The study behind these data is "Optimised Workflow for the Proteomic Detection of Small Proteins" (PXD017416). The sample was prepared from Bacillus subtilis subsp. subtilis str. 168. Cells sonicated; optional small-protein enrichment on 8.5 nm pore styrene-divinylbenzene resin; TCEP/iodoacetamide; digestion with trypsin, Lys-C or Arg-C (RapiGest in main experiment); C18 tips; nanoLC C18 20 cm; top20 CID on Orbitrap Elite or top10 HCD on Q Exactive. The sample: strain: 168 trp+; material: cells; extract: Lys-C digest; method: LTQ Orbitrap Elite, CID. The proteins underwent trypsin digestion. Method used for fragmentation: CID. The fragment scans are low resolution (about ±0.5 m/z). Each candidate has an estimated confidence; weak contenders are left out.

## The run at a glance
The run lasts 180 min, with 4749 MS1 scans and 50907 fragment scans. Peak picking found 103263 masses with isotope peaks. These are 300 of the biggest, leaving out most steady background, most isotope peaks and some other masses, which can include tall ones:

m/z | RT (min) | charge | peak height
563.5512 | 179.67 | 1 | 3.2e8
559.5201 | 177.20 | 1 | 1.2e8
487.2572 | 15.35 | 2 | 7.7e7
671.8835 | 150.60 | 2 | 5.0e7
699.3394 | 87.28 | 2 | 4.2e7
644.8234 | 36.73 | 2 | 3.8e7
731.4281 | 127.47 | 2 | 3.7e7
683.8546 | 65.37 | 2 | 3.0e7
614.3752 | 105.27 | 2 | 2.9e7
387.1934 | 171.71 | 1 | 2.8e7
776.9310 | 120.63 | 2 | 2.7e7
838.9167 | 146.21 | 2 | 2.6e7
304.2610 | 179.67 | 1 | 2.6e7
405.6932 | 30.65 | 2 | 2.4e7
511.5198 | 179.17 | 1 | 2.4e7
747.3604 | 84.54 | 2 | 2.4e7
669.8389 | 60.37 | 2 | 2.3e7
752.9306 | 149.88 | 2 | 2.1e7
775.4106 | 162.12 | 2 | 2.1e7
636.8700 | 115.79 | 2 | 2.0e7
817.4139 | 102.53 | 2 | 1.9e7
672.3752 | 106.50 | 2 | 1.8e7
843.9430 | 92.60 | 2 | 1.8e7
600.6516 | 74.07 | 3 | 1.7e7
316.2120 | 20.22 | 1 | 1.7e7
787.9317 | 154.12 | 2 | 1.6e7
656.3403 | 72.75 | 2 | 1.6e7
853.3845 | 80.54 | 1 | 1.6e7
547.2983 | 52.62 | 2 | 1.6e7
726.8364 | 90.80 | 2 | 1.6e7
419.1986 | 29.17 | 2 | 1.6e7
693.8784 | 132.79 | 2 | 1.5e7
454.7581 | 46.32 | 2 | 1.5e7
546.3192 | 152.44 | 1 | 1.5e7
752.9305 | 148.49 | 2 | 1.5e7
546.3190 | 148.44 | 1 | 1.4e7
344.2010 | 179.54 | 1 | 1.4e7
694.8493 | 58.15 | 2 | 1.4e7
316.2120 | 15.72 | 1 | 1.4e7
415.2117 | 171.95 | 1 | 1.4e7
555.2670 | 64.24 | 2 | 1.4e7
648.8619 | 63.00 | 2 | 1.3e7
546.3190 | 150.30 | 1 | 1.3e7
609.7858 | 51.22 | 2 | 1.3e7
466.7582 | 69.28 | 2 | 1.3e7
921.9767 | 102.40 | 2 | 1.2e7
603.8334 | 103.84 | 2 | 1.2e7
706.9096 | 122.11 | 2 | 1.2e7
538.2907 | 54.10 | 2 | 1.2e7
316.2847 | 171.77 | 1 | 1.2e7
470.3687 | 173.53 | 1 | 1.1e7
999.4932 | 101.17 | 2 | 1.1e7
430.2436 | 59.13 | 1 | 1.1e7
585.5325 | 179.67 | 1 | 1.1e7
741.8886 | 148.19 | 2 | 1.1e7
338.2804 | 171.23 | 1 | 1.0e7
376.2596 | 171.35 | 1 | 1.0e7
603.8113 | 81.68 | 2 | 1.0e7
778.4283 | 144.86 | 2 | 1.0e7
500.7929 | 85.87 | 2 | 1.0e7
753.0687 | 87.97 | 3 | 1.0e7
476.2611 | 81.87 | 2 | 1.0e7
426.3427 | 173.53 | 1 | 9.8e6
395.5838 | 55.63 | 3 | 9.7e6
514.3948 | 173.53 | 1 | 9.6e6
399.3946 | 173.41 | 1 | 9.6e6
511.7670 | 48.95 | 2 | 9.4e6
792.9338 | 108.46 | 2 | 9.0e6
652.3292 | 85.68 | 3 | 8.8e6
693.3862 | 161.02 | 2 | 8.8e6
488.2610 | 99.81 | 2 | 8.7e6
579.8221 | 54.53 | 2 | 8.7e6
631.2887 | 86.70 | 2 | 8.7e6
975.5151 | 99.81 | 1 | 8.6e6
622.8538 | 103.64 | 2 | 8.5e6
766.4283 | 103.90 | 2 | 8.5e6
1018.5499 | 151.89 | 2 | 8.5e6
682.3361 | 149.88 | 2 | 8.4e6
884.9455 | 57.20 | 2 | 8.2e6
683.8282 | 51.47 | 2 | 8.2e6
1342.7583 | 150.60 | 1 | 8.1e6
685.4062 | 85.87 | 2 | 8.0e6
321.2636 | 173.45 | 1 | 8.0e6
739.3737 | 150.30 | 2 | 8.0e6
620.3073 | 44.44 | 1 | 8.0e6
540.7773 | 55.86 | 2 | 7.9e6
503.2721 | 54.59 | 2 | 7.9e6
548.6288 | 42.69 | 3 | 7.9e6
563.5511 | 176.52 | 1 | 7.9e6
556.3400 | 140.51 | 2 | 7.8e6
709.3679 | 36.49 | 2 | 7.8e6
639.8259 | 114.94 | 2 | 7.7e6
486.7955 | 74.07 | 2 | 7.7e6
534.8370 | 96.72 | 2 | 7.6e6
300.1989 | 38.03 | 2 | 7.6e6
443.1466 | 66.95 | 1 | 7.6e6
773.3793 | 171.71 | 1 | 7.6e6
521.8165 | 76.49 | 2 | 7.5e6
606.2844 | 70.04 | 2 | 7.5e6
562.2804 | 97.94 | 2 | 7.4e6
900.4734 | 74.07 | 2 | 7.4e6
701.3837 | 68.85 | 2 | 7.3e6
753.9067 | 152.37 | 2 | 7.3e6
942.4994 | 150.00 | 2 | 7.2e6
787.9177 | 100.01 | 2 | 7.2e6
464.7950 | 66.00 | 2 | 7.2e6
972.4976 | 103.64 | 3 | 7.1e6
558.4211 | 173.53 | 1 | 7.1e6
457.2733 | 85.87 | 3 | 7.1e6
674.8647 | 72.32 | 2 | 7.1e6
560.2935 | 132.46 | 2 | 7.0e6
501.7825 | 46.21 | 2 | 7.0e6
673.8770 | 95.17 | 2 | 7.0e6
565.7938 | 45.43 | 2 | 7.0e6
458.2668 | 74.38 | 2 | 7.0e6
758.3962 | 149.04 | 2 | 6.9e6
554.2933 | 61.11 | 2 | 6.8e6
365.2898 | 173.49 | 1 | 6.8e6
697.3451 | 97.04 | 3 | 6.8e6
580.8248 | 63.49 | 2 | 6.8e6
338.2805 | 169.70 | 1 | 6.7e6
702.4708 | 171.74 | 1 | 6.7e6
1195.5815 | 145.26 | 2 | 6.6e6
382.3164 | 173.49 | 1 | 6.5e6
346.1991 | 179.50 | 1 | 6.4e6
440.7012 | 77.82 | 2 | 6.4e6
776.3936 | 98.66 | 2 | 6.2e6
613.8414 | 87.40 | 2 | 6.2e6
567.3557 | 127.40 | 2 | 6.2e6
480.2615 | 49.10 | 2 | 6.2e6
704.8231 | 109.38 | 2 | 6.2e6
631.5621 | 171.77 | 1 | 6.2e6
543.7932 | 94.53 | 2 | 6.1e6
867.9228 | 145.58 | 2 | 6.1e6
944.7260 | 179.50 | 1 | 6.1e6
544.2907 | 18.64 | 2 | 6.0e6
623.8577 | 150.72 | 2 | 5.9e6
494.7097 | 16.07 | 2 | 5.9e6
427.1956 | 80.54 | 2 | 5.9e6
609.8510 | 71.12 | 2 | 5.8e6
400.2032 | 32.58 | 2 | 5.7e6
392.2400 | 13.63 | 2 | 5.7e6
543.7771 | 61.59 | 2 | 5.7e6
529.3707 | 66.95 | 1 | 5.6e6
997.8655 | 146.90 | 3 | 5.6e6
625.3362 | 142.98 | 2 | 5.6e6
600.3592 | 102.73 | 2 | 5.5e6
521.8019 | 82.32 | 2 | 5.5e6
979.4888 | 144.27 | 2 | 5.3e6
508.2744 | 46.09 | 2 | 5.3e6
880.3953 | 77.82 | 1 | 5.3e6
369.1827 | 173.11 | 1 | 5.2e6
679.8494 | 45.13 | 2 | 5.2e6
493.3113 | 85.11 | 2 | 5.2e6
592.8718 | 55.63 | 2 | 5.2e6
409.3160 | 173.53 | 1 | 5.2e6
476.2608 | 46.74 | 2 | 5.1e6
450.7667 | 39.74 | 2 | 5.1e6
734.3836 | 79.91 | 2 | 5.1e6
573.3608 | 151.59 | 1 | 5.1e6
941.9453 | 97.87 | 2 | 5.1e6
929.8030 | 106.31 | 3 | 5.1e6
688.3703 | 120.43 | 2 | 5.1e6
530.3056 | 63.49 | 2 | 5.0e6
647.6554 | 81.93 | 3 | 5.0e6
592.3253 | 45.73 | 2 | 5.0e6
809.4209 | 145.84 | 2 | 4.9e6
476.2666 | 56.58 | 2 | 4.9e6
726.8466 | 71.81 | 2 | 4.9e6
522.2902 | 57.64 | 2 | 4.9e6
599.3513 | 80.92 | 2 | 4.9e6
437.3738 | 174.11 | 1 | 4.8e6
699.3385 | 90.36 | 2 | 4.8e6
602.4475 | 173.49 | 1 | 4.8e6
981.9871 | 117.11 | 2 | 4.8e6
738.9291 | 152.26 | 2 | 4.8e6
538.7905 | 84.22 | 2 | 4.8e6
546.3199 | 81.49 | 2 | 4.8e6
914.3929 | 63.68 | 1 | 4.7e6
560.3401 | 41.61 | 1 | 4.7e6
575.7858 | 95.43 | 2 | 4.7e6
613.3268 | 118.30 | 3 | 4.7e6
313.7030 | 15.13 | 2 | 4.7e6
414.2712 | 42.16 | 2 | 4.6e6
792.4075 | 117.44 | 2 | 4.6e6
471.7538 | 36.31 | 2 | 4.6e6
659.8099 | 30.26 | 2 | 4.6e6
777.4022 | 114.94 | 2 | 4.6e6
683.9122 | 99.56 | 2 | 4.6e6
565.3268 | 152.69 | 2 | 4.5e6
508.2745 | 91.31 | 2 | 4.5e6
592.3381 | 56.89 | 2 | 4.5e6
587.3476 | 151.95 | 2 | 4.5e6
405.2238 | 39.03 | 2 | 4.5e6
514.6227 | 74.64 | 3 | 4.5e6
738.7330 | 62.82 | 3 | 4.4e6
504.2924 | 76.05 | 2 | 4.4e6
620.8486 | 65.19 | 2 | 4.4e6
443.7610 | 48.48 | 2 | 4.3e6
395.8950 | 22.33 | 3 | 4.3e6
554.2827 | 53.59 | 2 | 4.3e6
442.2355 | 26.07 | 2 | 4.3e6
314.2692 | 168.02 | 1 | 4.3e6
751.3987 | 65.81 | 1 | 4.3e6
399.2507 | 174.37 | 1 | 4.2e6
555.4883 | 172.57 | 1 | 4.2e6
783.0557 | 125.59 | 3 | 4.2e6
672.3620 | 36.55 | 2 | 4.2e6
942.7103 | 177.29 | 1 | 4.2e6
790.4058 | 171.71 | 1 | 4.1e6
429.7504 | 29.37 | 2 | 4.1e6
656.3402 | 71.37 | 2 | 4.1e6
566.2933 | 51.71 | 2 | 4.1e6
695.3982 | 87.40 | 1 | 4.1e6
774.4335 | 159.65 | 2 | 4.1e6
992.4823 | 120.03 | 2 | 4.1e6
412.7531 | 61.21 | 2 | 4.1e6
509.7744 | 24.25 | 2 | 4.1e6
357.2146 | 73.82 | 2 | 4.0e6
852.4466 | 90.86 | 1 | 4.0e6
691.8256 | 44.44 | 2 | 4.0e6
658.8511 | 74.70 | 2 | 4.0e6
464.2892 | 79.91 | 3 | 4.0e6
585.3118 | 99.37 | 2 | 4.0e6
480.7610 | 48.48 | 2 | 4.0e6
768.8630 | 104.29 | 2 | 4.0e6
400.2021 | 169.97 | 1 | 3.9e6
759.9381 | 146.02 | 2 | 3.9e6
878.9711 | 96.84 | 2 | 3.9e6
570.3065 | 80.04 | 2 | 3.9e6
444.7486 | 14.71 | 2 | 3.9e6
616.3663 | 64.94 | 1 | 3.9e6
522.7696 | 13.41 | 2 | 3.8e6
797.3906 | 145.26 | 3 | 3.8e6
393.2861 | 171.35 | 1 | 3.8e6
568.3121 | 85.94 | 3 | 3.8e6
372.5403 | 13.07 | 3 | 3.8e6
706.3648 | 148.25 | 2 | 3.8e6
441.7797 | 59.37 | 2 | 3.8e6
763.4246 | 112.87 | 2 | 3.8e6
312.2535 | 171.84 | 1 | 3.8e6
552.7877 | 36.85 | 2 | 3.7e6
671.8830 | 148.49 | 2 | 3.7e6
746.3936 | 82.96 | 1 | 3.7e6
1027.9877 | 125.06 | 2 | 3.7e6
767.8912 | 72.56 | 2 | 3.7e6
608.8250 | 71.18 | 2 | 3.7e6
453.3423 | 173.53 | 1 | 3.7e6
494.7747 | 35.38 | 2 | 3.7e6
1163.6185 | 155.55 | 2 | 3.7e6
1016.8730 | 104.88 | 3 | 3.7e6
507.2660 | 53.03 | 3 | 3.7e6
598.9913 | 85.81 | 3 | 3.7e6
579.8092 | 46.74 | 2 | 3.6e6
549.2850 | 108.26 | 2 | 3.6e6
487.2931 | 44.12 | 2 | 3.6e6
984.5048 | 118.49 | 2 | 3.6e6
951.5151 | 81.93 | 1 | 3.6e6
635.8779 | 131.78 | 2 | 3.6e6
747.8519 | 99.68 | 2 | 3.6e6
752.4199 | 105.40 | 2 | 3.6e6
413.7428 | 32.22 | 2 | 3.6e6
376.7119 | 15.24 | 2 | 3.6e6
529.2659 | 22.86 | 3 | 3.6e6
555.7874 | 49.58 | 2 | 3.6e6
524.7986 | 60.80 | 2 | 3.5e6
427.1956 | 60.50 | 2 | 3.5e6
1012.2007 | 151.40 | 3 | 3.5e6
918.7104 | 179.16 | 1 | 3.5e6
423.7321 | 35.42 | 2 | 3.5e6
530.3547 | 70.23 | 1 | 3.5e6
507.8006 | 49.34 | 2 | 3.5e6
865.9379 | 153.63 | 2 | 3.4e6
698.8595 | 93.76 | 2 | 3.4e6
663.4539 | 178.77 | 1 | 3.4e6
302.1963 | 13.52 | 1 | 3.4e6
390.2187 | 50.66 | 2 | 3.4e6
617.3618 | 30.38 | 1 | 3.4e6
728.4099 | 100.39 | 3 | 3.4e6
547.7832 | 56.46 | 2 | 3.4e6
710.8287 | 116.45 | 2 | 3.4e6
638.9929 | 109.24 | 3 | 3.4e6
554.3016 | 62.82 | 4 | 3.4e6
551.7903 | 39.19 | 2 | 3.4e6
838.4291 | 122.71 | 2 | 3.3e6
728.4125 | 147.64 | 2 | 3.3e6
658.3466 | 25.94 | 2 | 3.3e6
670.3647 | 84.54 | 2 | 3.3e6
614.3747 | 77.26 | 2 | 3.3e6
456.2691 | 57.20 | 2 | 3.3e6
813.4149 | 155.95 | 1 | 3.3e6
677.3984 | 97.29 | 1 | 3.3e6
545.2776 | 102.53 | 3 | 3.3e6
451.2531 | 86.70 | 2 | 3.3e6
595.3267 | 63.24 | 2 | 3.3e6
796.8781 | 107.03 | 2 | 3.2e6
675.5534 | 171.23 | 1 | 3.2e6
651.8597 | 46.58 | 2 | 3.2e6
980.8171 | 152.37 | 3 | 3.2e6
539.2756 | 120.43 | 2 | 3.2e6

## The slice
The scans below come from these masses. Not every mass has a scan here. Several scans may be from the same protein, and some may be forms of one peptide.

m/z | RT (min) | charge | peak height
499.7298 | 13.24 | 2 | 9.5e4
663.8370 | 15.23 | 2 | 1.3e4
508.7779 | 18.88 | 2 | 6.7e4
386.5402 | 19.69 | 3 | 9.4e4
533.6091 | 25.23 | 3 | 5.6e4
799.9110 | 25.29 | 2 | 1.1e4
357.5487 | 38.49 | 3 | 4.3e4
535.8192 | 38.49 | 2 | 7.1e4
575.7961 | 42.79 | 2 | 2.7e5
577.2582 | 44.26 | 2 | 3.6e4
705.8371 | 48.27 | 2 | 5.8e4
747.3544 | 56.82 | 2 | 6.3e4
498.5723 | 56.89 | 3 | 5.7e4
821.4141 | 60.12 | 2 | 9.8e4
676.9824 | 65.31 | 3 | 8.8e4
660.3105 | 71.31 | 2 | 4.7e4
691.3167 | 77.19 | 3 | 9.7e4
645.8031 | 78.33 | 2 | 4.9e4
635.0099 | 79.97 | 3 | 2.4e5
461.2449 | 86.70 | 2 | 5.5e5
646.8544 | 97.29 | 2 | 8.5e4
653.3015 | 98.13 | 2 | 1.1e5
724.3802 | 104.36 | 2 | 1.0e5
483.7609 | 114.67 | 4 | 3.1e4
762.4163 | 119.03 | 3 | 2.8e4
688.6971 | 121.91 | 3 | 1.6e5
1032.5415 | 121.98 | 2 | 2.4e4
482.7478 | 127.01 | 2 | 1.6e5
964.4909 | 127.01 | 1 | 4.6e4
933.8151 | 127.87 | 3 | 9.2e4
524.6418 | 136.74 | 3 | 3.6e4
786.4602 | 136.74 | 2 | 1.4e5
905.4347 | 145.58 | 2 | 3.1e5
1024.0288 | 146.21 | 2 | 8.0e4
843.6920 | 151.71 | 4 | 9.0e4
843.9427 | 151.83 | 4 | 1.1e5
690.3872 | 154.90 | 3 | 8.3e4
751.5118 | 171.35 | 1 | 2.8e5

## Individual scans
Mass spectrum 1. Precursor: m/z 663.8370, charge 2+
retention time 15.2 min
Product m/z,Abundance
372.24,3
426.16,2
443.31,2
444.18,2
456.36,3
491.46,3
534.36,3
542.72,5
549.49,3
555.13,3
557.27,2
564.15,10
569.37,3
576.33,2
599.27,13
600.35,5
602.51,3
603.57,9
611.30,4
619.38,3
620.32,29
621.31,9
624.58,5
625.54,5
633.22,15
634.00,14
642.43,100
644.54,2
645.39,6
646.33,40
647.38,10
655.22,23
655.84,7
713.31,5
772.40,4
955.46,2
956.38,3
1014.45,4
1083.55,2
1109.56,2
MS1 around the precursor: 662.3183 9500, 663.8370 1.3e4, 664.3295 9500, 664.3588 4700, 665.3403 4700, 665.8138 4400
Interpreted peaks:
576.33	y5
713.31	y6 +H
955.46	y8 +EI
1083.55	y9 +K
372.24	b3 +(carb)-TVK
Top hit: (carb)-TVKEIHEENGK
Match probability: 0.30
Protein: Thioredoxin reductase (trxB, P80880), if the peptide is right

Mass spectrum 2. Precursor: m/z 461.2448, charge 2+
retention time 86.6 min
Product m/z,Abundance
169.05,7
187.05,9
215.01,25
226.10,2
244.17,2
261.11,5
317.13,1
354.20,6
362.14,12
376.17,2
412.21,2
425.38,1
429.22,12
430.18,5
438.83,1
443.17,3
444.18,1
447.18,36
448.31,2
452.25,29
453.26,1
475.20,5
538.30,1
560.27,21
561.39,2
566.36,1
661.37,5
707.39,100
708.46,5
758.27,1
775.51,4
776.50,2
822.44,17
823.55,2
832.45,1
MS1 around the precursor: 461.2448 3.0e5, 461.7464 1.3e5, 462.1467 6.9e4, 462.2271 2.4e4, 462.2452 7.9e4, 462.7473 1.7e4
Interpreted peaks:
261.11	y2 +NK
447.18	y3 +W
560.27	y4 +L
707.39	y5 +F
354.20	y5++
822.44	y6 +D
215.01	b2 +VD
362.14	b3 +F
475.20	b4 +L
661.37	b5 +W
775.51	b6 +N
429.22	y3-H2O
187.05	a2
452.25	precursor-H2O++
448.31	y3 isotope
561.39	y4 isotope
708.46	y5 isotope
776.50	b6 isotope
823.55	y6 isotope
Top hit: VDFLWNK
Match probability: 0.99
Protein: Thioredoxin reductase (trxB, P80880)

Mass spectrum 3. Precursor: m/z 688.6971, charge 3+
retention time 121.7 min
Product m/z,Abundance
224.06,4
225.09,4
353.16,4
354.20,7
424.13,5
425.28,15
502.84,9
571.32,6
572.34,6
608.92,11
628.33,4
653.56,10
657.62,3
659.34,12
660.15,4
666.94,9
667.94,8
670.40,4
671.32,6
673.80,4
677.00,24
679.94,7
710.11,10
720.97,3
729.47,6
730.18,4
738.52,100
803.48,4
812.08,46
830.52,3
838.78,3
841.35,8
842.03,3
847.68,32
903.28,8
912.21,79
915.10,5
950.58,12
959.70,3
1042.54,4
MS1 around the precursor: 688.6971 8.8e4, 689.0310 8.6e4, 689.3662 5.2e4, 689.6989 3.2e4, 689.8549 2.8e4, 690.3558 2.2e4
Interpreted peaks:
502.84	y8++
608.92	y10++ +PD
659.34	y11++ +T
710.11	y12++ +T
738.52	y13++ +G
812.08	y14++ +F
847.68	y15++ +A
912.21	y16++ +E
224.06	b2-H2O
353.16	b3-H2O
354.20	b3-NH3
424.13	b4-H2O
425.28	b4-NH3
571.32	b5-H2O
628.33	b6-H2O
830.52	b8-H2O
1042.54	b10-H2O
720.97	b13-H2O++
915.10	b16-H2O++
950.58	b17-H2O++
Top hit: QIEAFGTTPDELRQLFAK
Match probability: 0.99
Protein: Uncharacterized protein YxjG (yxjG, P42318)

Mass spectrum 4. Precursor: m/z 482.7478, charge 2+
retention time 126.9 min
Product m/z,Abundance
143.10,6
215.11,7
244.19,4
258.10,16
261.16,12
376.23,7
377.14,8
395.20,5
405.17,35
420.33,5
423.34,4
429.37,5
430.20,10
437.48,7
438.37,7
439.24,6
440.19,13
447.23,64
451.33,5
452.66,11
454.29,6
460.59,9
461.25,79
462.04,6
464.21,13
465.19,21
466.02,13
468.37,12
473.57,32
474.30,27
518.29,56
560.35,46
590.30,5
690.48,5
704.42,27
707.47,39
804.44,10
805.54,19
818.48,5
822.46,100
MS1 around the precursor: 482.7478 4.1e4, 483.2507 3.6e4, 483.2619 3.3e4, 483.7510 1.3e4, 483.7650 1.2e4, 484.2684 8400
Compared with scan 2, this peptide measures about 43.01 Da heavier. Recurring here: that scan's y2, y3, y4, y5 and y6. Shifted by that mass: scan 2's b2 to 258.10, b3 to 405.17, b4 to 518.29, b5 to 704.42, b6 to 818.48.
Interpreted peaks:
261.16	y2 +NK
447.23	y3 +W
560.35	y4 +L
707.47	y5 +F
822.46	y6 +D
143.10	b1 +(carb)-V
258.10	b2 +D
405.17	b3 +F
518.29	b4 +L
704.42	b5 +W
818.48	b6 +N
244.19	y2-NH3
429.37	y3-H2O
430.20	y3-NH3
690.48	y5-NH3
804.44	y6-H2O
377.14	a3
473.57	precursor-H2O++
Top hit: (carb)-VDFLWNK
Match probability: 0.90
Protein: Thioredoxin reductase (trxB, P80880)

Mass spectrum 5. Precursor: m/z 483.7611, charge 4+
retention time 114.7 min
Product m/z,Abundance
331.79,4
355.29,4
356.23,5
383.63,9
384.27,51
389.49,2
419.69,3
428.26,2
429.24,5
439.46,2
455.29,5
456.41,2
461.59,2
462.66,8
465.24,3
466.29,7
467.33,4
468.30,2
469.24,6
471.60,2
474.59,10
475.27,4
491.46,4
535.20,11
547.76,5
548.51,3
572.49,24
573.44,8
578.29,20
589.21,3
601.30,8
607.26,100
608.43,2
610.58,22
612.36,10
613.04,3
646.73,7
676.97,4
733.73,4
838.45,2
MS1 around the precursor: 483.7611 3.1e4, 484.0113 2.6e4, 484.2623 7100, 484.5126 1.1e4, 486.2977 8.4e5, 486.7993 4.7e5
Interpreted peaks:
491.46	y8++
612.36	y10++ +EL
676.97	y11++ +E
535.20	y13+++ +HL
607.26	y15+++ +SE
838.45	b7
578.29	b10++ or y14+++
Top hit: LSEHLEELGFDLVRFK
Match probability: 0.99
Protein: tRNA uridine 5-carboxymethylaminomethyl modification enzyme MnmG (mnmG, P25812)

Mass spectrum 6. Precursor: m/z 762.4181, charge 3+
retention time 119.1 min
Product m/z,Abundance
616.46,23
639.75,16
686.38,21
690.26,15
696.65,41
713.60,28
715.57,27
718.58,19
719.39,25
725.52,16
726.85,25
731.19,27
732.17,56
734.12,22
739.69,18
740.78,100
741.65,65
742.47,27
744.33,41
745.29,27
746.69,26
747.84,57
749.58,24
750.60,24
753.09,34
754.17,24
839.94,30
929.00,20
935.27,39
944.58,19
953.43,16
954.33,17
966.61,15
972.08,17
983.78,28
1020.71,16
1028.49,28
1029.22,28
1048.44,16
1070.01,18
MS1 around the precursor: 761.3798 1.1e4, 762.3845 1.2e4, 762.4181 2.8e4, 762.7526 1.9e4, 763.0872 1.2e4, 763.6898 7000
Interpreted peaks:
616.46	y5
715.57	y6 +V
839.94	y15++
954.33	y17++ +EV
1020.71	b19++
686.38	b7-H2O
Top hit: LAPPEVPVPQDVAEQVEIQVK
Match probability: 0.90
Protein: tRNA uridine 5-carboxymethylaminomethyl modification enzyme MnmG (mnmG, P25812)

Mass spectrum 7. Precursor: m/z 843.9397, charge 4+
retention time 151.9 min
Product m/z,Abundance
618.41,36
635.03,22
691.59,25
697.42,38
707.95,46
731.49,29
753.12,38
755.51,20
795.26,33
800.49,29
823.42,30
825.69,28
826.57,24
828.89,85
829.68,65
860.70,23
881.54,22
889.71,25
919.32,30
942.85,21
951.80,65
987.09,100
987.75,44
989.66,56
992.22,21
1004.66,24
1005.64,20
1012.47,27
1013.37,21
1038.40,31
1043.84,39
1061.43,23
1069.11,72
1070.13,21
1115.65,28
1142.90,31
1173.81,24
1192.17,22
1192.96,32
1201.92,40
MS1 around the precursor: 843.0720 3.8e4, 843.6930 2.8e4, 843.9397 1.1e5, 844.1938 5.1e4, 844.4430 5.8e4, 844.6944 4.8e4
Interpreted peaks:
618.41	y5
731.49	y6 +L
860.70	y7 +E
989.66	y8 +E
951.80	y16++
987.09	y17++ +A
1043.84	y18++ +I
1115.65	y20++ +GS
1201.92	y22++ +GD
697.42	b6
1061.43	b21++
707.95	b21+++
1142.90	b22++ +Y
1192.17	b23++ +V
795.26	b23+++
881.54	b25+++ +EE
1004.66	b28+++ +LQE
1038.40	b29+++ +T
635.03	y16+++ or b13-H2O++
Top hit: SLRQIVTATGDGSIAAQSVQHYVEELQETLK with an M+1 precursor
Match probability: 0.65
Other possibilities: SLRQIVTATGDGSIAAQSVQ(deam)HYVEELQETLK, 0.10; SLRQIVTATGDGSIAAQ(deam)SVQHYVEELQETLK, 0.05
Protein: Thioredoxin reductase (trxB, P80880), if the peptide is right

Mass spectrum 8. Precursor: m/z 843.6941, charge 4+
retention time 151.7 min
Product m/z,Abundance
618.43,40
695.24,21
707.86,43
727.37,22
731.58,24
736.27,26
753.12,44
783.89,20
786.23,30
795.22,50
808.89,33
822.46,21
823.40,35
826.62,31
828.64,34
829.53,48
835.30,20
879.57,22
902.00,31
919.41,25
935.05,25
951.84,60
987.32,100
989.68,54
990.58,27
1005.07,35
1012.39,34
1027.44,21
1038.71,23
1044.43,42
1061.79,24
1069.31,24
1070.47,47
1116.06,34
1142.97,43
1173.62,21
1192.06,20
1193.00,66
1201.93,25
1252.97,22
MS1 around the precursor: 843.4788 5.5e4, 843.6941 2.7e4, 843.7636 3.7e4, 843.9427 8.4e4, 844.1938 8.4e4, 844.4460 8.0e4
Interpreted peaks:
618.43	y5
731.58	y6 +L
989.68	y8 +EE
695.24	y11++ +HYV
951.84	y16++
987.32	y17++ +A
1116.06	y20++ +GSI
1201.93	y22++ +GD
736.27	b15++
1142.97	b22++
1192.06	b23++ +V
835.30	y23+++ or b17++
990.58	y8 isotope
Top hit: SLRQIVTATGDGSIAAQSVQHYVEELQETLK
Match probability: 0.90
Protein: Thioredoxin reductase (trxB, P80880)

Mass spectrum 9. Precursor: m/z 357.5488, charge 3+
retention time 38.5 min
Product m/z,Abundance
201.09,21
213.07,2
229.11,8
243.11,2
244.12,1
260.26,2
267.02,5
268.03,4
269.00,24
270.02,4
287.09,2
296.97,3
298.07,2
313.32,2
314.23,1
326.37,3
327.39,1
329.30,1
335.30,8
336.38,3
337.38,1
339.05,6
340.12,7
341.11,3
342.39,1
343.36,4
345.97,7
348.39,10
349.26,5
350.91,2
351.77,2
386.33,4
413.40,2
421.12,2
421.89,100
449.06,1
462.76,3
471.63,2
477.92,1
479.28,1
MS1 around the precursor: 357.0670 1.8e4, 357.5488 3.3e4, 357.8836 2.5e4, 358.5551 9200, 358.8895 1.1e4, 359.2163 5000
Interpreted peaks:
386.33	y6++
421.89	y7++ +A
229.11	b2 +DI
201.09	a2
Top hit: DIARQNLLK
Match probability: 0.90
Protein: Probable glycine dehydrogenase (decarboxylating) subunit 1 (gcvPA, P54376)

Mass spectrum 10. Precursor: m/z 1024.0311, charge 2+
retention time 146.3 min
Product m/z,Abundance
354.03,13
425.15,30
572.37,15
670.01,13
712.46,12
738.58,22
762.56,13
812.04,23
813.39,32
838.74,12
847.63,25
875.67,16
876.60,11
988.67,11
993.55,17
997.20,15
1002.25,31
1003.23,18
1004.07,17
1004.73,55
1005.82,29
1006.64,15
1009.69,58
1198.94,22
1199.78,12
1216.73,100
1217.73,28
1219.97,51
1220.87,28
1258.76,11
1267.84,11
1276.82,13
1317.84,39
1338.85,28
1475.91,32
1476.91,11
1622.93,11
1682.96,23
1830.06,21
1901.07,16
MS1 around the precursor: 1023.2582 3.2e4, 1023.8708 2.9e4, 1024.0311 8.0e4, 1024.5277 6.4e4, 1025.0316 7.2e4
Compared with scan 3, the neutral mass is about 17.02 Da lighter. Shared peaks include that scan's y13++, y14++ and y15++.
Interpreted peaks:
762.56	y6
875.67	y7 +L
1004.73	y8 +E
1216.73	y10 +PD
1317.84	y11 +T
1475.91	y13 +GT
738.58	y13++
1622.93	y14 +F
812.04	y14++
847.63	y15++ +A
425.15	b4
572.37	b5 +F
1682.96	b15
1830.06	b16 +F
1901.07	b17 +A
838.74	y15-H2O++
712.46	b7-H2O
813.39	b8-H2O
1267.84	b12-H2O
876.60	y7 isotope
1005.82	y8 isotope
1217.73	y10 isotope
1476.91	y13 isotope
Top hit: (pyro)-QIEAFGTTPDELRQLFAK
Match probability: 0.99
Protein: Uncharacterized protein YxjG (yxjG, P42318)

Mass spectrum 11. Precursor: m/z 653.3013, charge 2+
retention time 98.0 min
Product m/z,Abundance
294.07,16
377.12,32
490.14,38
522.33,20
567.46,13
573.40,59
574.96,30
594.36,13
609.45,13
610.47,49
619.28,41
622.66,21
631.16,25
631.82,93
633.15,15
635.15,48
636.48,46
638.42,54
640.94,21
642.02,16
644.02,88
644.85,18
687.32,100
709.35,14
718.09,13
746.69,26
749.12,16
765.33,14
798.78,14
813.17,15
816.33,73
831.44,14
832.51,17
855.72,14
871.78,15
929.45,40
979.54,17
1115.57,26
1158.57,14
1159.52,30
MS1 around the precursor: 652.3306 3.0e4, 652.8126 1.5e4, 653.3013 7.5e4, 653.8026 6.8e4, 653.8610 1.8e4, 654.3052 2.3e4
Interpreted peaks:
573.40	y5
687.32	y6 +N
816.33	y7 +E
929.45	y8 +L
1115.57	y10 +GE
377.12	b3 +(carb)-FGE
490.14	b4 +L
619.28	b5 +E
1159.52	b10
644.02	precursor-H2O++
Top hit: (carb)-FGELENPDDVK
Match probability: 0.85
Protein: Uncharacterized protein YxjG (yxjG, P42318)

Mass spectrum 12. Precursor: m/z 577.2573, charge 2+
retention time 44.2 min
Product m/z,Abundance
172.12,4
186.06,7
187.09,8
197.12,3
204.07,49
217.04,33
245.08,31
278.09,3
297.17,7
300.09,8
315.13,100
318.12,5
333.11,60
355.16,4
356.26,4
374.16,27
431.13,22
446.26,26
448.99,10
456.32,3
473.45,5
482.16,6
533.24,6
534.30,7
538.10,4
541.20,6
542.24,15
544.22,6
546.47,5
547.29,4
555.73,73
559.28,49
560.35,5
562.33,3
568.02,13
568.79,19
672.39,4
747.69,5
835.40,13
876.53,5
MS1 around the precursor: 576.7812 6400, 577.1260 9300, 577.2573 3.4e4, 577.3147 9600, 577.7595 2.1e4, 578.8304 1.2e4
Interpreted peaks:
278.09	y2 +MK
544.22	y4 +HE
672.39	y5 +Q
835.40	y6 +Y
482.16	b3 +(carb)-FQY
374.16	b5++ +QH
876.53	b6 +E
568.02	precursor-H2O++
Top hit: (carb)-FQYQHEMK
Match probability: 0.40
Protein: tRNA uridine 5-carboxymethylaminomethyl modification enzyme MnmG (mnmG, P25812), if the peptide is right

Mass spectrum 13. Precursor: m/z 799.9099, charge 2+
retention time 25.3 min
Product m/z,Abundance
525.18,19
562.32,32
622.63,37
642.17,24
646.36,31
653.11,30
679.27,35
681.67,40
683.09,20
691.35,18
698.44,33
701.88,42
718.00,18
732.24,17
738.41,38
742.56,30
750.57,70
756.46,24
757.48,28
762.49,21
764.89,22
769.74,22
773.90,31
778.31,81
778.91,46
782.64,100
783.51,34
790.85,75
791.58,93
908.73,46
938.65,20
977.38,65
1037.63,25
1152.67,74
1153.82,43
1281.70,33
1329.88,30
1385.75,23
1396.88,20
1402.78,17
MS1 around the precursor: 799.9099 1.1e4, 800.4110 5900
Interpreted peaks:
562.32	y5
691.35	y6 +E
977.38	y9 +GQT
1402.78	y13
701.88	y13++
750.57	y14++ +P
622.63	b6
908.73	b9 +GQT
1037.63	b10 +E
1152.67	b11 +D
1281.70	b12 +E
698.44	b13++ +N
1385.75	y13-NH3
790.85	precursor-H2O++
1153.82	b11 isotope
Top hit: VPGRLVGQTEDENGK
Match probability: 0.99
Protein: Probable glycine dehydrogenase (decarboxylating) subunit 1 (gcvPA, P54376)

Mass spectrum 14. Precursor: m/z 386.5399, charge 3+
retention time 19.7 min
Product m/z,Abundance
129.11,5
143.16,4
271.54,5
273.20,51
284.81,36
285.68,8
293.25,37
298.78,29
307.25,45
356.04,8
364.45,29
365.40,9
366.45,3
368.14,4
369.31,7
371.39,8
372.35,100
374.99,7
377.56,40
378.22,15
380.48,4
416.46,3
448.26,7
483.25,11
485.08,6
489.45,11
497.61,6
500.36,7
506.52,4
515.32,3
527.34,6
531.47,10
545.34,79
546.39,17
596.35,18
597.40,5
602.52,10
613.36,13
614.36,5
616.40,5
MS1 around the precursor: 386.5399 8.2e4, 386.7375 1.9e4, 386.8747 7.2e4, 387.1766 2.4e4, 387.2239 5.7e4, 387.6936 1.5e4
Interpreted peaks:
448.26	y4
545.34	y5 +P
273.20	y5++
489.45	y8++ +RYL
500.36	b3 +(carb)-HRY
613.36	b4 +L
307.25	b4++
506.52	b8++
129.11	y1-H2O
527.34	y5-H2O
483.25	b3-NH3
596.35	b4-NH3
546.39	y5 isotope
597.40	b4-NH3 isotope
614.36	b4 isotope
Top hit: (carb)-HRYLPATEK
Match probability: 0.80
Protein: Probable glycine dehydrogenase (decarboxylating) subunit 1 (gcvPA, P54376), if the peptide is right

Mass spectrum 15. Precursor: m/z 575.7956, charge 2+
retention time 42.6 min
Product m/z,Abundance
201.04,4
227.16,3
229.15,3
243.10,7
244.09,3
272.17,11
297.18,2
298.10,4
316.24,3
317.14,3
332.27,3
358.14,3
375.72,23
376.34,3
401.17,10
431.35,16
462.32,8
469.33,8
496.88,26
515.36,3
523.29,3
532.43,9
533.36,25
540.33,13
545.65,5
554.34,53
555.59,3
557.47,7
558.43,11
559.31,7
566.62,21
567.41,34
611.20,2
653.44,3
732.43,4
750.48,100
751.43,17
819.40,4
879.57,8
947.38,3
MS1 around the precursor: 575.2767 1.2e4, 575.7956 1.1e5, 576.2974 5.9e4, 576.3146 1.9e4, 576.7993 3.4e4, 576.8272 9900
Interpreted peaks:
332.27	y3 +QGK
469.33	y4 +H
540.33	y5 +A
653.44	y6 +I
750.48	y7 +P
375.72	y7++
879.57	y8 +E
496.88	y9++ +I
272.17	b2 +(carb)-DI
401.17	b3 +E
611.20	b5 +PI
819.40	b7 +AH
947.38	b8 +Q
523.29	y5-NH3
732.43	y7-H2O
431.35	y8-H2O++
566.62	precursor-H2O++
751.43	y7 isotope
Top hit: (carb)-DIEPIAHQGK
Match probability: 0.85
Protein: Probable glycine dehydrogenase (decarboxylating) subunit 1 (gcvPA, P54376)

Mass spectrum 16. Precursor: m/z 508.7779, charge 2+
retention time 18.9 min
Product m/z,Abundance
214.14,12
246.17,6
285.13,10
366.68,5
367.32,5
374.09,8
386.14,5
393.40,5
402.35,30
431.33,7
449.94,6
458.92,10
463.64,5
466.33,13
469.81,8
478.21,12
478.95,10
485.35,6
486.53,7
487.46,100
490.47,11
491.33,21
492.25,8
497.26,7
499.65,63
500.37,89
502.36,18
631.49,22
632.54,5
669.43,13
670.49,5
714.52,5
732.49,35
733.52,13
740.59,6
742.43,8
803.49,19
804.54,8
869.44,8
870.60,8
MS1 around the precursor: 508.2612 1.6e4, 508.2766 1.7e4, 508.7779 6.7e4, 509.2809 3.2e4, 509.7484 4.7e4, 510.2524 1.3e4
Interpreted peaks:
431.33	y3 +RQK
502.36	y4 +A
631.49	y5 +E
732.49	y6 +T
366.68	y6++
803.49	y7 +A
402.35	y7++
458.92	y8++ +I
214.14	b2 +(carb)-GI
285.13	b3 +A
386.14	b4 +T
742.43	b7 +EAR
485.35	y4-NH3
497.26	b5-H2O
499.65	precursor-H2O++
632.54	y5 isotope
733.52	y6 isotope
804.54	y7 isotope
Top hit: (carb)-GIATEARQK
Match probability: 0.85
Protein: tRNA uridine 5-carboxymethylaminomethyl modification enzyme MnmG (mnmG, P25812)

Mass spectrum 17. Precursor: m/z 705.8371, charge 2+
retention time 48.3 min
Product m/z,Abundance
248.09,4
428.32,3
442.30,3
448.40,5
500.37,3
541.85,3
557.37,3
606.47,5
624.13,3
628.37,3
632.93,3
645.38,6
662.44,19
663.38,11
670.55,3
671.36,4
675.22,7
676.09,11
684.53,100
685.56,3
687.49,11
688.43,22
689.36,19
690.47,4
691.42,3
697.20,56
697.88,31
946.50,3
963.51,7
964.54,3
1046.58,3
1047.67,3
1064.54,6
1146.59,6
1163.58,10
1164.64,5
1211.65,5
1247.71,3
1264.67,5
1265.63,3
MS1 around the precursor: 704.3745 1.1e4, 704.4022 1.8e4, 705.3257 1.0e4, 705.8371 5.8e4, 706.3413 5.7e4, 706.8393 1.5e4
Interpreted peaks:
248.09	y2 +TK
448.40	y4 +TV
1211.65	y10
606.47	y10++
557.37	b4
671.36	b5 +N
963.51	b7 +YE
1064.54	b8 +T
1163.58	b9 +V
1264.67	b10 +T
946.50	b7-NH3
1046.58	b8-H2O
1146.59	b9-NH3
1247.71	b10-NH3
697.20	precursor-H2O++
964.54	b7 isotope
1164.64	b9 isotope
1265.63	b10 isotope
Top hit: (carb)-RPEMNYETVTK
Match probability: 0.85
Protein: tRNA uridine 5-carboxymethylaminomethyl modification enzyme MnmG (mnmG, P25812)

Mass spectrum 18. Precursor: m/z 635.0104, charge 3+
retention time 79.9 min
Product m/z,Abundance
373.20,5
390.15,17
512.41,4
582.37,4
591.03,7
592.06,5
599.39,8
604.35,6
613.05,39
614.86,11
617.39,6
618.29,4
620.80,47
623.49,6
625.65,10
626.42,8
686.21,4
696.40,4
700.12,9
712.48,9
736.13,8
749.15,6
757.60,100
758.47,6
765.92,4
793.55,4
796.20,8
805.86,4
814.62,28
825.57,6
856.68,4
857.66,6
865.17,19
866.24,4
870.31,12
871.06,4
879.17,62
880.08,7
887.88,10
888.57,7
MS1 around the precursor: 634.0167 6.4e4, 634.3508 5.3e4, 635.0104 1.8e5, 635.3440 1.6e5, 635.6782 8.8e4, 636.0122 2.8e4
Interpreted peaks:
390.15	y3 +NEK
696.40	y12++
796.20	y14++ +AQ
512.41	b4
599.39	b5 +S
712.48	b6 +I
825.57	b7 +L
591.03	b10++ +QAR
700.12	b12++ +AF
757.60	b13++ +D
814.62	b14++ +N
879.17	b15++ +E
373.20	y3-NH3
865.17	y15-H2O++
Top hit: (carb)-LRAQSILQARAFDNEK
Match probability: 0.85
Protein: Thioredoxin reductase (trxB, P80880)

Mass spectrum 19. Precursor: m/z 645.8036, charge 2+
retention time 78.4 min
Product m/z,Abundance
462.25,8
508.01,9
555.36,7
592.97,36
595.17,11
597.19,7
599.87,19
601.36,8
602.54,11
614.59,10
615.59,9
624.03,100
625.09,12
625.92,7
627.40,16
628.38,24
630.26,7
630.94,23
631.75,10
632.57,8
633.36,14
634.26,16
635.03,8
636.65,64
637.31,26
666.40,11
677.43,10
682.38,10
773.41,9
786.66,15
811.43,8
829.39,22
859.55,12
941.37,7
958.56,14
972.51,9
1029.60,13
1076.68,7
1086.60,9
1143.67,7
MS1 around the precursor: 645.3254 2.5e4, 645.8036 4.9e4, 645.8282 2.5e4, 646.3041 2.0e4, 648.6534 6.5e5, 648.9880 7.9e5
Interpreted peaks:
595.17	y5
666.40	y6 +A
829.39	y7 +Y
958.56	y8 +E
1029.60	y9 +A
1086.60	y10 +G
462.25	b4
859.55	b7 +YAY
811.43	y7-H2O
941.37	y8-NH3
597.19	a5
636.65	precursor-H2O++
Top hit: (cam)-FGAEYAYGDIK
Match probability: 0.70
Protein: Thioredoxin reductase (trxB, P80880), if the peptide is right

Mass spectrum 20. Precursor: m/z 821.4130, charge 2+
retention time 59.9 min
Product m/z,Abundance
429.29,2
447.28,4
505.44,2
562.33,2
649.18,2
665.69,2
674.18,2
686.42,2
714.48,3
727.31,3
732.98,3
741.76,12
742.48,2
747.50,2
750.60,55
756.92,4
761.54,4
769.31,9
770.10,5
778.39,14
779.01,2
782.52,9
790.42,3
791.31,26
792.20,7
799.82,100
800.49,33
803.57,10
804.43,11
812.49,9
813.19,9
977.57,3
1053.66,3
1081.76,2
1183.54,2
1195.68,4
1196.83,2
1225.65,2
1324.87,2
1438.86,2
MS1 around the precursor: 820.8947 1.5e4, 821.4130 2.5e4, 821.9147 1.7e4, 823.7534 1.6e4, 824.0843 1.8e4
Against scan 13, the neutral mass is about 43.01 Da heavier. The peaks in common include that scan's y5, y9 and y14++. Shifted by that mass: scan 13's b6 to 665.69, b11 to 1195.68.
Interpreted peaks:
447.28	y4
562.33	y5 +D
977.57	y9
750.60	y14++
665.69	b6
1195.68	b11
1438.86	b13 +EN
429.29	y4-H2O
741.76	y14-H2O++
812.49	precursor-H2O++
1196.83	b11 isotope
Top hit: (carb)-VPGRLVGQTEDENGK
Match probability: 0.85
Protein: Probable glycine dehydrogenase (decarboxylating) subunit 1 (gcvPA, P54376)

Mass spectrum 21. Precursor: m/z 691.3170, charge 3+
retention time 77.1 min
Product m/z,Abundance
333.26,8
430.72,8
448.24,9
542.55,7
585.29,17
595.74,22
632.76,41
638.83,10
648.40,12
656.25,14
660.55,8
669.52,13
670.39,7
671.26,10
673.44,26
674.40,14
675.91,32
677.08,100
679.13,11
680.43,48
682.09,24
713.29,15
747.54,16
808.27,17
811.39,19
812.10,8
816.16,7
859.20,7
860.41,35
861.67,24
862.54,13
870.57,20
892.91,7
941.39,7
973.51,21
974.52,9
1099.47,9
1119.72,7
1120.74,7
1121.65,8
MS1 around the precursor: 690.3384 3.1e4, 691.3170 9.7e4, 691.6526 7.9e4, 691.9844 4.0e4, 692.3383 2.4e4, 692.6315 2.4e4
Interpreted peaks:
333.26	y3 +VSK
448.24	y4 +D
585.29	y5 +H
713.29	y6 +Q
860.41	y7 +F
430.72	y7++
973.51	y8 +L
632.76	y10++ +YQ
747.54	y12++ +ND
811.39	y13++ +K
892.91	y14++ +Y
595.74	y14+++
638.83	y15+++ +E
808.27	b6
1099.47	b8 +YQ
680.43	b10++ +LF
870.57	b13++ +QHD
671.26	b10-H2O++
974.52	y8 isotope
Top hit: (carb)-DEYKNDYQLFQHDVSK
Match probability: 0.80
Protein: Uncharacterized protein YxjG (yxjG, P42318), if the peptide is right

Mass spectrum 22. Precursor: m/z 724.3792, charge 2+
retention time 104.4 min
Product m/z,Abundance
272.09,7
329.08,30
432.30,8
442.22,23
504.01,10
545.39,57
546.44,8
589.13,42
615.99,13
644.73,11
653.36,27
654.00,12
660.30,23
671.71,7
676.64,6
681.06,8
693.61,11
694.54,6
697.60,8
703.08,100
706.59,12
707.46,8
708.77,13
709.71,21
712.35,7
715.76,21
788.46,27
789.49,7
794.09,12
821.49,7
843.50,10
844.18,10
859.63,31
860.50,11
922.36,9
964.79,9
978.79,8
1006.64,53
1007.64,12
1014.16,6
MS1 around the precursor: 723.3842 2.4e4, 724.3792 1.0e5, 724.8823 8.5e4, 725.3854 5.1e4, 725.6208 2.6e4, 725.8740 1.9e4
Interpreted peaks:
432.30	y3 +REK
545.39	y4 +I
859.63	y8
1006.64	y9 +F
504.01	y9++
653.36	y12++ +EGI
272.09	b2 +(carb)-VE
329.08	b3 +G
442.22	b4 +I
589.13	b5 or y11++
660.30	y5 or b6
788.46	y7 or b8
546.44	y4 isotope
860.50	y8 isotope
1007.64	y9 isotope
Top hit: (carb)-VEGIFAAGDIREK
Match probability: 0.90
Protein: Thioredoxin reductase (trxB, P80880)

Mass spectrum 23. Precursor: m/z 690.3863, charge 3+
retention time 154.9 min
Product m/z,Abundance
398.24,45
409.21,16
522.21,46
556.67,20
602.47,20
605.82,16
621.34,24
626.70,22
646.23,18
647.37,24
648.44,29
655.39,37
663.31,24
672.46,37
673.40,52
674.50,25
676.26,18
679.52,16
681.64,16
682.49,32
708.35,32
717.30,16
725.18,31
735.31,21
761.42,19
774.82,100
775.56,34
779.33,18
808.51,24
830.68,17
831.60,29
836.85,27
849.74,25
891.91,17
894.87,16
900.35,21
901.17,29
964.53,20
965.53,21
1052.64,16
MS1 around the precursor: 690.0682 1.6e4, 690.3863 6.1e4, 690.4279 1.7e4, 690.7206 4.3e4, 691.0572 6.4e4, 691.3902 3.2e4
Interpreted peaks:
398.24	y4
646.23	y13++
681.64	y14++ +A
725.18	y15++ +S
774.82	y16++ +V
409.21	b3 +(carb)-SMF
522.21	b4 +I
621.34	b5 +V
708.35	b6 +S
779.33	b7 +A
761.42	b7-H2O
Top hit: (carb)-SMFIVSANPLALGLLTPPGK
Match probability: 0.40
Protein: Probable glycine dehydrogenase (decarboxylating) subunit 1 (gcvPA, P54376), if the peptide is right

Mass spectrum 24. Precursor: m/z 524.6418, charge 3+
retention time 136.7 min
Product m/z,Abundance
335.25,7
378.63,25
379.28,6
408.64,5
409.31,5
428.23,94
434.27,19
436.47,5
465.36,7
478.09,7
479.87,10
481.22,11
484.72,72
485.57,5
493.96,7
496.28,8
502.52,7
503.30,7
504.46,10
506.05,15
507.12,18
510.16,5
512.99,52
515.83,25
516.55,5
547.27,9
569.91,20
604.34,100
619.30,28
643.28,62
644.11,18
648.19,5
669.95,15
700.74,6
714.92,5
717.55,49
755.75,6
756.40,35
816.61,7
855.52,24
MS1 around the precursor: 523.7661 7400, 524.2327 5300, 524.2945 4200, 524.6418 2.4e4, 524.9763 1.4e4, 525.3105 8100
Interpreted peaks:
335.25	y3 +TSK
434.27	y4 +V
547.27	y5 +L
604.34	y6 +G
717.55	y7 +L
816.61	y8 +V
465.36	y9++ +L
643.28	b5
756.40	b6 +L
378.63	b6++
855.52	b7 +V
428.23	b7++
484.72	b8++ +L
569.91	b10++ +GL
619.30	b11++ +V
669.95	b12++ +T
504.46	b9-H2O++
644.11	b5 isotope
Top hit: (carb)-RSDLQLVLGLVTSK
Match probability: 0.75
Protein: Uncharacterized protein YxjG (yxjG, P42318), if the peptide is right

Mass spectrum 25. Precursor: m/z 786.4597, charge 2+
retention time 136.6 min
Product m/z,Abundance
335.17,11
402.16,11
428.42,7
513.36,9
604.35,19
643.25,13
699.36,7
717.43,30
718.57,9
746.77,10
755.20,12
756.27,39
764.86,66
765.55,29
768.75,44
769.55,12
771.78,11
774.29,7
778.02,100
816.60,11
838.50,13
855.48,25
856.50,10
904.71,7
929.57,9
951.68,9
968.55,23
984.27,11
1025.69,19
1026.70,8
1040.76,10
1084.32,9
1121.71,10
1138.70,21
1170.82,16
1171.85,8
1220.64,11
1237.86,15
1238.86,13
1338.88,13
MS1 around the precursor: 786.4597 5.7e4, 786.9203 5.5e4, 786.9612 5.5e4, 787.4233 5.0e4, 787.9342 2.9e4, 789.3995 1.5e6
Interpreted peaks:
335.17	y3 +TSK
604.35	y6 +GLV
717.43	y7 +L
816.60	y8 +V
929.57	y9 +L
1170.82	y11 +LQ
402.16	b3 +(carb)-RSD
643.25	b5 +LQ
756.27	b6 +L
855.48	b7 +V
428.42	b7++
968.55	b8 +L
1025.69	b9 +G
513.36	b9++
1138.70	b10 +L
1237.86	b11 +V
1338.88	b12 +T
699.36	y7-H2O
838.50	b7-NH3
951.68	b8-NH3
1121.71	b10-NH3
1220.64	b11-NH3
718.57	y7 isotope
856.50	b7 isotope
1026.70	b9 isotope
1171.85	y11 isotope
1238.86	b11 isotope
Top hit: (carb)-RSDLQLVLGLVTSK
Match probability: 0.70
Protein: Uncharacterized protein YxjG (yxjG, P42318), if the peptide is right

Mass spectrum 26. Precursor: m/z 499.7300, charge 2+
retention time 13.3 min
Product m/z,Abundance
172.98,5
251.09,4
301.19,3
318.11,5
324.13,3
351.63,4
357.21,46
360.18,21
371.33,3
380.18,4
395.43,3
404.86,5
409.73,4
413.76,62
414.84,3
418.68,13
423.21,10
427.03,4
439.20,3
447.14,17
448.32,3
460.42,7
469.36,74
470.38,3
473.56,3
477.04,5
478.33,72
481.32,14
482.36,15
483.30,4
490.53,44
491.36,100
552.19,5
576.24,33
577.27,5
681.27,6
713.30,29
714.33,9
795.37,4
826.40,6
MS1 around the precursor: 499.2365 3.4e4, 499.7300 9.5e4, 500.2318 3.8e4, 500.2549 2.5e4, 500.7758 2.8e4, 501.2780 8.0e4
Interpreted peaks:
318.11	y3 +NGK
447.14	y4 +E
576.24	y5 +E
713.30	y6 +H
357.21	y6++
826.40	y7 +I
413.76	y7++
172.98	b1 +(carb)-E
423.21	b3 +IH
552.19	b4 +E
681.27	b5 +E
795.37	b6 +N
301.19	y3-NH3
490.53	precursor-H2O++
448.32	y4 isotope
577.27	y5 isotope
714.33	y6 isotope
Top hit: (carb)-EIHEENGK
Match probability: 0.85
Protein: Thioredoxin reductase (trxB, P80880)

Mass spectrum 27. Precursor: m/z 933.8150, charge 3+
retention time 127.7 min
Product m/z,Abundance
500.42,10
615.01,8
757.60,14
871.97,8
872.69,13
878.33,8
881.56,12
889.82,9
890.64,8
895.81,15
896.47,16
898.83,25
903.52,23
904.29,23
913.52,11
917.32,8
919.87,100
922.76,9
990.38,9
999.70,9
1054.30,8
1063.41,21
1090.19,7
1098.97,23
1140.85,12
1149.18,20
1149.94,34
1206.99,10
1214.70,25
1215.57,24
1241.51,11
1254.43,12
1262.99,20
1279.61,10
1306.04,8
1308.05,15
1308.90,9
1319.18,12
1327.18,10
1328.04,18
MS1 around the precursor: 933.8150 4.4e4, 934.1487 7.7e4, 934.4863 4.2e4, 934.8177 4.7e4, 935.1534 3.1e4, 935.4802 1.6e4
Interpreted peaks:
757.60	y6
999.70	y8 +EI
500.42	y8++
615.01	y10++ +ND
878.33	y14++
1063.41	y17++ +EQL
1098.97	y18++ +A
1149.18	y19++ +T
1214.70	y20++ +M
1279.61	y21++ +E
1308.05	y22++ +G
1262.99	b22++
1327.18	b23++ +E
1054.30	y17-H2O++
Top hit: (carb)-AAGEMTAEQLRQIENDEIIRIVEK
Match probability: 0.80
Protein: Uncharacterized protein YxjG (yxjG, P42318), if the peptide is right

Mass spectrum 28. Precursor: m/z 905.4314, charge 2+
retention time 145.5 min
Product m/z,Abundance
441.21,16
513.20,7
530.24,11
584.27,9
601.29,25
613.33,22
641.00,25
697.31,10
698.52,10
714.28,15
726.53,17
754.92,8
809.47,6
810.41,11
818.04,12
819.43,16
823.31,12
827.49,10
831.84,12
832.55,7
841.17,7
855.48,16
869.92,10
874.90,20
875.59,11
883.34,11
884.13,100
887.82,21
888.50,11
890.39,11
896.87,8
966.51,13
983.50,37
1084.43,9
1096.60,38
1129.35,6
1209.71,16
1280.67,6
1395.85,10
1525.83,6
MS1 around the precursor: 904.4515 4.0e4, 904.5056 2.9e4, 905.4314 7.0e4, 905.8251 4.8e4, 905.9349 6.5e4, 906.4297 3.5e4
Interpreted peaks:
441.21	y3 +RHE
613.33	y5 +GD
726.53	y6 +L
855.48	y7 +E
983.50	y8 +Q
1096.60	y9 +I
1209.71	y10 +L
1280.67	y11 +A
641.00	y11++
1395.85	y12 +D
698.52	y12++
819.43	y14++ +EI
530.24	b4
601.29	b5 +A
714.28	b6 +L
827.49	b7 +I
1084.43	b9 +QE
1525.83	b13
966.51	y8-NH3
513.20	b4-NH3
584.27	b5-NH3
697.31	b6-NH3
809.47	b7-H2O
810.41	y14-H2O++ or b7-NH3
Top hit: (carb)-EEIDALIQELGDRHE
Match probability: 0.85
Protein: Probable glycine dehydrogenase (decarboxylating) subunit 1 (gcvPA, P54376)

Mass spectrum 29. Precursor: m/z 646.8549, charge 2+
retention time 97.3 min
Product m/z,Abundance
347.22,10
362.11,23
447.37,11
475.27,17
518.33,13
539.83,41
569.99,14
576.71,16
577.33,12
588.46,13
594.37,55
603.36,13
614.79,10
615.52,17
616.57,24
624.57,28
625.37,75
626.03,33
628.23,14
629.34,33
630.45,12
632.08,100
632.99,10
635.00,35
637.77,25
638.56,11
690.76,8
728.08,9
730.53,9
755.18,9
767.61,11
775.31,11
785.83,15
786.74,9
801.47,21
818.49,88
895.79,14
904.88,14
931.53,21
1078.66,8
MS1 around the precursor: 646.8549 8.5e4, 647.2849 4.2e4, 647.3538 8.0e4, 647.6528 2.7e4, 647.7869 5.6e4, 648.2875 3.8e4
Relative to scan 2, the neutral mass is about 371.22 Da heavier. The peaks in common include that scan's b3, b4 and b6. Moved by the same mass, divided by the ion's charge: scan 2's y3 to 818.49 (y6 here), y4 to 931.53 (y7 here), y5 to 1078.66 (y8 here), y5++ to 539.83 (y8++ here).
Interpreted peaks:
347.22	y3 +TVK
518.33	y4 +K(carb)
818.49	y6 +WN
931.53	y7 +L
1078.66	y8 +F
539.83	y8++
362.11	b3 +VDF
475.27	b4 +L
775.31	b6 +WN
637.77	precursor-H2O++
Top hit: VDFLWNK(carb)TVK
Match probability: 0.90
Protein: Thioredoxin reductase (trxB, P80880)

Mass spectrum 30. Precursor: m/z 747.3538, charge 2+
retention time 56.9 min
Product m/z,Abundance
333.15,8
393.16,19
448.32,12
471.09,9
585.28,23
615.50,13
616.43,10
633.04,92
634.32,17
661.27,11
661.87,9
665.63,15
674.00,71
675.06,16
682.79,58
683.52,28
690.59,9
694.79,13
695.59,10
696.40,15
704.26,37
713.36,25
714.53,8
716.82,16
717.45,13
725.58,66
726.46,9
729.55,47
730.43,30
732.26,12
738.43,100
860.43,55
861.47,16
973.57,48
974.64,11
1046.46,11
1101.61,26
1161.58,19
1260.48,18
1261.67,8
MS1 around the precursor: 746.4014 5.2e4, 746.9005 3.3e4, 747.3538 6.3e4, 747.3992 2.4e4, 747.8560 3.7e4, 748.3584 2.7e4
Interpreted peaks:
333.15	y3 +VSK
448.32	y4 +D
585.28	y5 +H
713.36	y6 +Q
860.43	y7 +F
973.57	y8 +L
1101.61	y9 +Q
633.04	y10++ +Y
690.59	y11++ +D
393.16	b3 +NDY
634.32	b5 +QL
1046.46	b8 +FQH
1161.58	b9 +D
1260.48	b10 +V
696.40	y6-NH3
738.43	precursor-H2O++
714.53	y6 isotope
861.47	y7 isotope
974.64	y8 isotope
1261.67	b10 isotope
Top hit: NDYQLFQHDVSK
Match probability: 0.99
Protein: Uncharacterized protein YxjG (yxjG, P42318)

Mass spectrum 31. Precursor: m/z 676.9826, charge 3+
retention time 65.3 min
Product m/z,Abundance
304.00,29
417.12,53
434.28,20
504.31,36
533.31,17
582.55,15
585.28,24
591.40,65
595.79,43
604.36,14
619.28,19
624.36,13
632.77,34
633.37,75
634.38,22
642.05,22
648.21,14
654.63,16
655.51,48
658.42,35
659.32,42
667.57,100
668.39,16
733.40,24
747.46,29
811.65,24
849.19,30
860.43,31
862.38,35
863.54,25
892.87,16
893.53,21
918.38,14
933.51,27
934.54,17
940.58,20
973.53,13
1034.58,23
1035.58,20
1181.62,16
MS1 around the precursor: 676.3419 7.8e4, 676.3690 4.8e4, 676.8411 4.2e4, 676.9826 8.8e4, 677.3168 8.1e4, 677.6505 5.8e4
Relative to scan 30, this peptide measures about 535.23 Da heavier. The peaks in common include that scan's y7, y8 and y10++.
Interpreted peaks:
860.43	y7
973.53	y8 +L
632.77	y10++ +YQ
747.46	y12++ +ND
811.65	y13++ +K
892.87	y14++ +Y
595.79	y14+++
849.19	b13++
585.28	y5 or b9++
Top hit: DEYKNDYQLFQHDVSK
Match probability: 0.99
Protein: Uncharacterized protein YxjG (yxjG, P42318)

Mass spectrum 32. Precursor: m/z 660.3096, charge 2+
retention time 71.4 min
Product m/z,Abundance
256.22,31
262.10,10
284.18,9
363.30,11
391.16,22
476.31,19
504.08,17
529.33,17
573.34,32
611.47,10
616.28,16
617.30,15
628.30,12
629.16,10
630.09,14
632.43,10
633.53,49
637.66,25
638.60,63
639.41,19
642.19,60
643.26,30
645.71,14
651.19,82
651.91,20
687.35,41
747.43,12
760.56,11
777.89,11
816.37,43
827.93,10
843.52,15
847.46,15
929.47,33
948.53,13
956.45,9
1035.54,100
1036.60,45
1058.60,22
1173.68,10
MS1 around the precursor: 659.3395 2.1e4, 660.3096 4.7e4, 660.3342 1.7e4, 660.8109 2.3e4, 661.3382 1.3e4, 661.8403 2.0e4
Compared with scan 11, this peptide measures about 14.02 Da heavier. Shared peaks include that scan's y5, y6, y7 and y8. Moved by the same mass: scan 11's b3 to 391.16.
Interpreted peaks:
573.34	y5
687.35	y6 +N
816.37	y7 +E
929.47	y8 +L
1058.60	y9 +E
262.10	b2 +(cam)-FG
391.16	b3 +E
747.43	b6 +LEN
363.30	a3
476.31	y4 or a4
651.19	precursor-H2O++
Top hit: (cam)-FGELENPDDVK
Match probability: 0.65
Protein: Uncharacterized protein YxjG (yxjG, P42318), if the peptide is right

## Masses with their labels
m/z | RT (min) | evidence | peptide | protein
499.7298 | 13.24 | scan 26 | (carb)-EIHEENGK | trxB
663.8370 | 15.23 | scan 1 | (carb)-TVKEIHEENGK (only a guess) | trxB, if the peptide is right
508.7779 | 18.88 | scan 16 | (carb)-GIATEARQK | mnmG
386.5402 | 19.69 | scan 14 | (carb)-HRYLPATEK (uncertain) | gcvPA, if the peptide is right
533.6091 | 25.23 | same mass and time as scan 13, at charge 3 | VPGRLVGQTEDENGK | gcvPA
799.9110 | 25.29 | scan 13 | VPGRLVGQTEDENGK | gcvPA
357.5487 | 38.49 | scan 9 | DIARQNLLK | gcvPA
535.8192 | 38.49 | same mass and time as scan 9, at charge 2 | DIARQNLLK | gcvPA
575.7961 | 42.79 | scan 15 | (carb)-DIEPIAHQGK | gcvPA
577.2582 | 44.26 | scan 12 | (carb)-FQYQHEMK (only a guess) | mnmG, if the peptide is right
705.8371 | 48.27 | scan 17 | (carb)-RPEMNYETVTK | mnmG
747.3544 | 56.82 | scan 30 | NDYQLFQHDVSK | yxjG
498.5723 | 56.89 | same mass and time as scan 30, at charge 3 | NDYQLFQHDVSK | yxjG
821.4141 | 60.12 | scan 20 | (carb)-VPGRLVGQTEDENGK | gcvPA
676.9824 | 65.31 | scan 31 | DEYKNDYQLFQHDVSK | yxjG
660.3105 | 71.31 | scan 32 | (cam)-FGELENPDDVK (uncertain) | yxjG, if the peptide is right
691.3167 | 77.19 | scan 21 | (carb)-DEYKNDYQLFQHDVSK (uncertain) | yxjG, if the peptide is right
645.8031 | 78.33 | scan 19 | (cam)-FGAEYAYGDIK (uncertain) | trxB, if the peptide is right
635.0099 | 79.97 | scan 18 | (carb)-LRAQSILQARAFDNEK | trxB
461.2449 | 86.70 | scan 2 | VDFLWNK | trxB
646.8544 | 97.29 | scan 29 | VDFLWNK(carb)TVK | trxB
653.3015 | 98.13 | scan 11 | (carb)-FGELENPDDVK | yxjG
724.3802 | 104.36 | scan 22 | (carb)-VEGIFAAGDIREK | trxB
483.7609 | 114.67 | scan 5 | LSEHLEELGFDLVRFK | mnmG
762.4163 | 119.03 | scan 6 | LAPPEVPVPQDVAEQVEIQVK | mnmG
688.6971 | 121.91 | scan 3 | QIEAFGTTPDELRQLFAK | yxjG
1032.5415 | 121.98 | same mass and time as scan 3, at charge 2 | QIEAFGTTPDELRQLFAK | yxjG
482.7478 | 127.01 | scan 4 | (carb)-VDFLWNK | trxB
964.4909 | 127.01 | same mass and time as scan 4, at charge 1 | (carb)-VDFLWNK | trxB
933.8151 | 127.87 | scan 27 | (carb)-AAGEMTAEQLRQIENDEIIRIVEK (uncertain) | yxjG, if the peptide is right
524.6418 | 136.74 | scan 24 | (carb)-RSDLQLVLGLVTSK (uncertain) | yxjG, if the peptide is right
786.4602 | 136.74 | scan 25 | (carb)-RSDLQLVLGLVTSK (uncertain) | yxjG, if the peptide is right
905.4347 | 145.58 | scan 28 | (carb)-EEIDALIQELGDRHE | gcvPA
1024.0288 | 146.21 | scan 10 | (pyro)-QIEAFGTTPDELRQLFAK | yxjG
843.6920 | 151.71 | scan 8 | SLRQIVTATGDGSIAAQSVQHYVEELQETLK | trxB
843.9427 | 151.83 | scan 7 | SLRQIVTATGDGSIAAQSVQHYVEELQETLK with an M+1 precursor (uncertain) | trxB, if the peptide is right
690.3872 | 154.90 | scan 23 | (carb)-SMFIVSANPLALGLLTPPGK (only a guess) | gcvPA, if the peptide is right
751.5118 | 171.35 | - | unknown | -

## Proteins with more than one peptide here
- Scans 2, 4, 8, 18, 22, 26 and 29: 6 peptides of Thioredoxin reductase (trxB, P80880). These scans cover residues 180-213 and 270-313 of its 316 residues. Scans 1, 7 and 19 may belong here too.
- Scans 3, 10, 11, 30 and 31: 4 peptides of Uncharacterized protein YxjG (yxjG, P42318). These scans cover residues 164-179, 214-231 and 315-325 of its 378 residues. Scans 21, 24, 25, 27 and 32 may belong here too.
- Scans 5, 6, 16 and 17: 4 peptides of tRNA uridine 5-carboxymethylaminomethyl modification enzyme MnmG (mnmG, P25812). These scans cover residues 184-199, 515-546 and 580-588 of its 628 residues. Scan 12 may belong here too.
- Scans 9, 13, 15, 20 and 28: 4 peptides of Probable glycine dehydrogenase (decarboxylating) subunit 1 (gcvPA, P54376). These scans cover residues 225-234, 291-305, 353-361 and 434-448 of its 448 residues. Scans 14 and 23 may belong here too.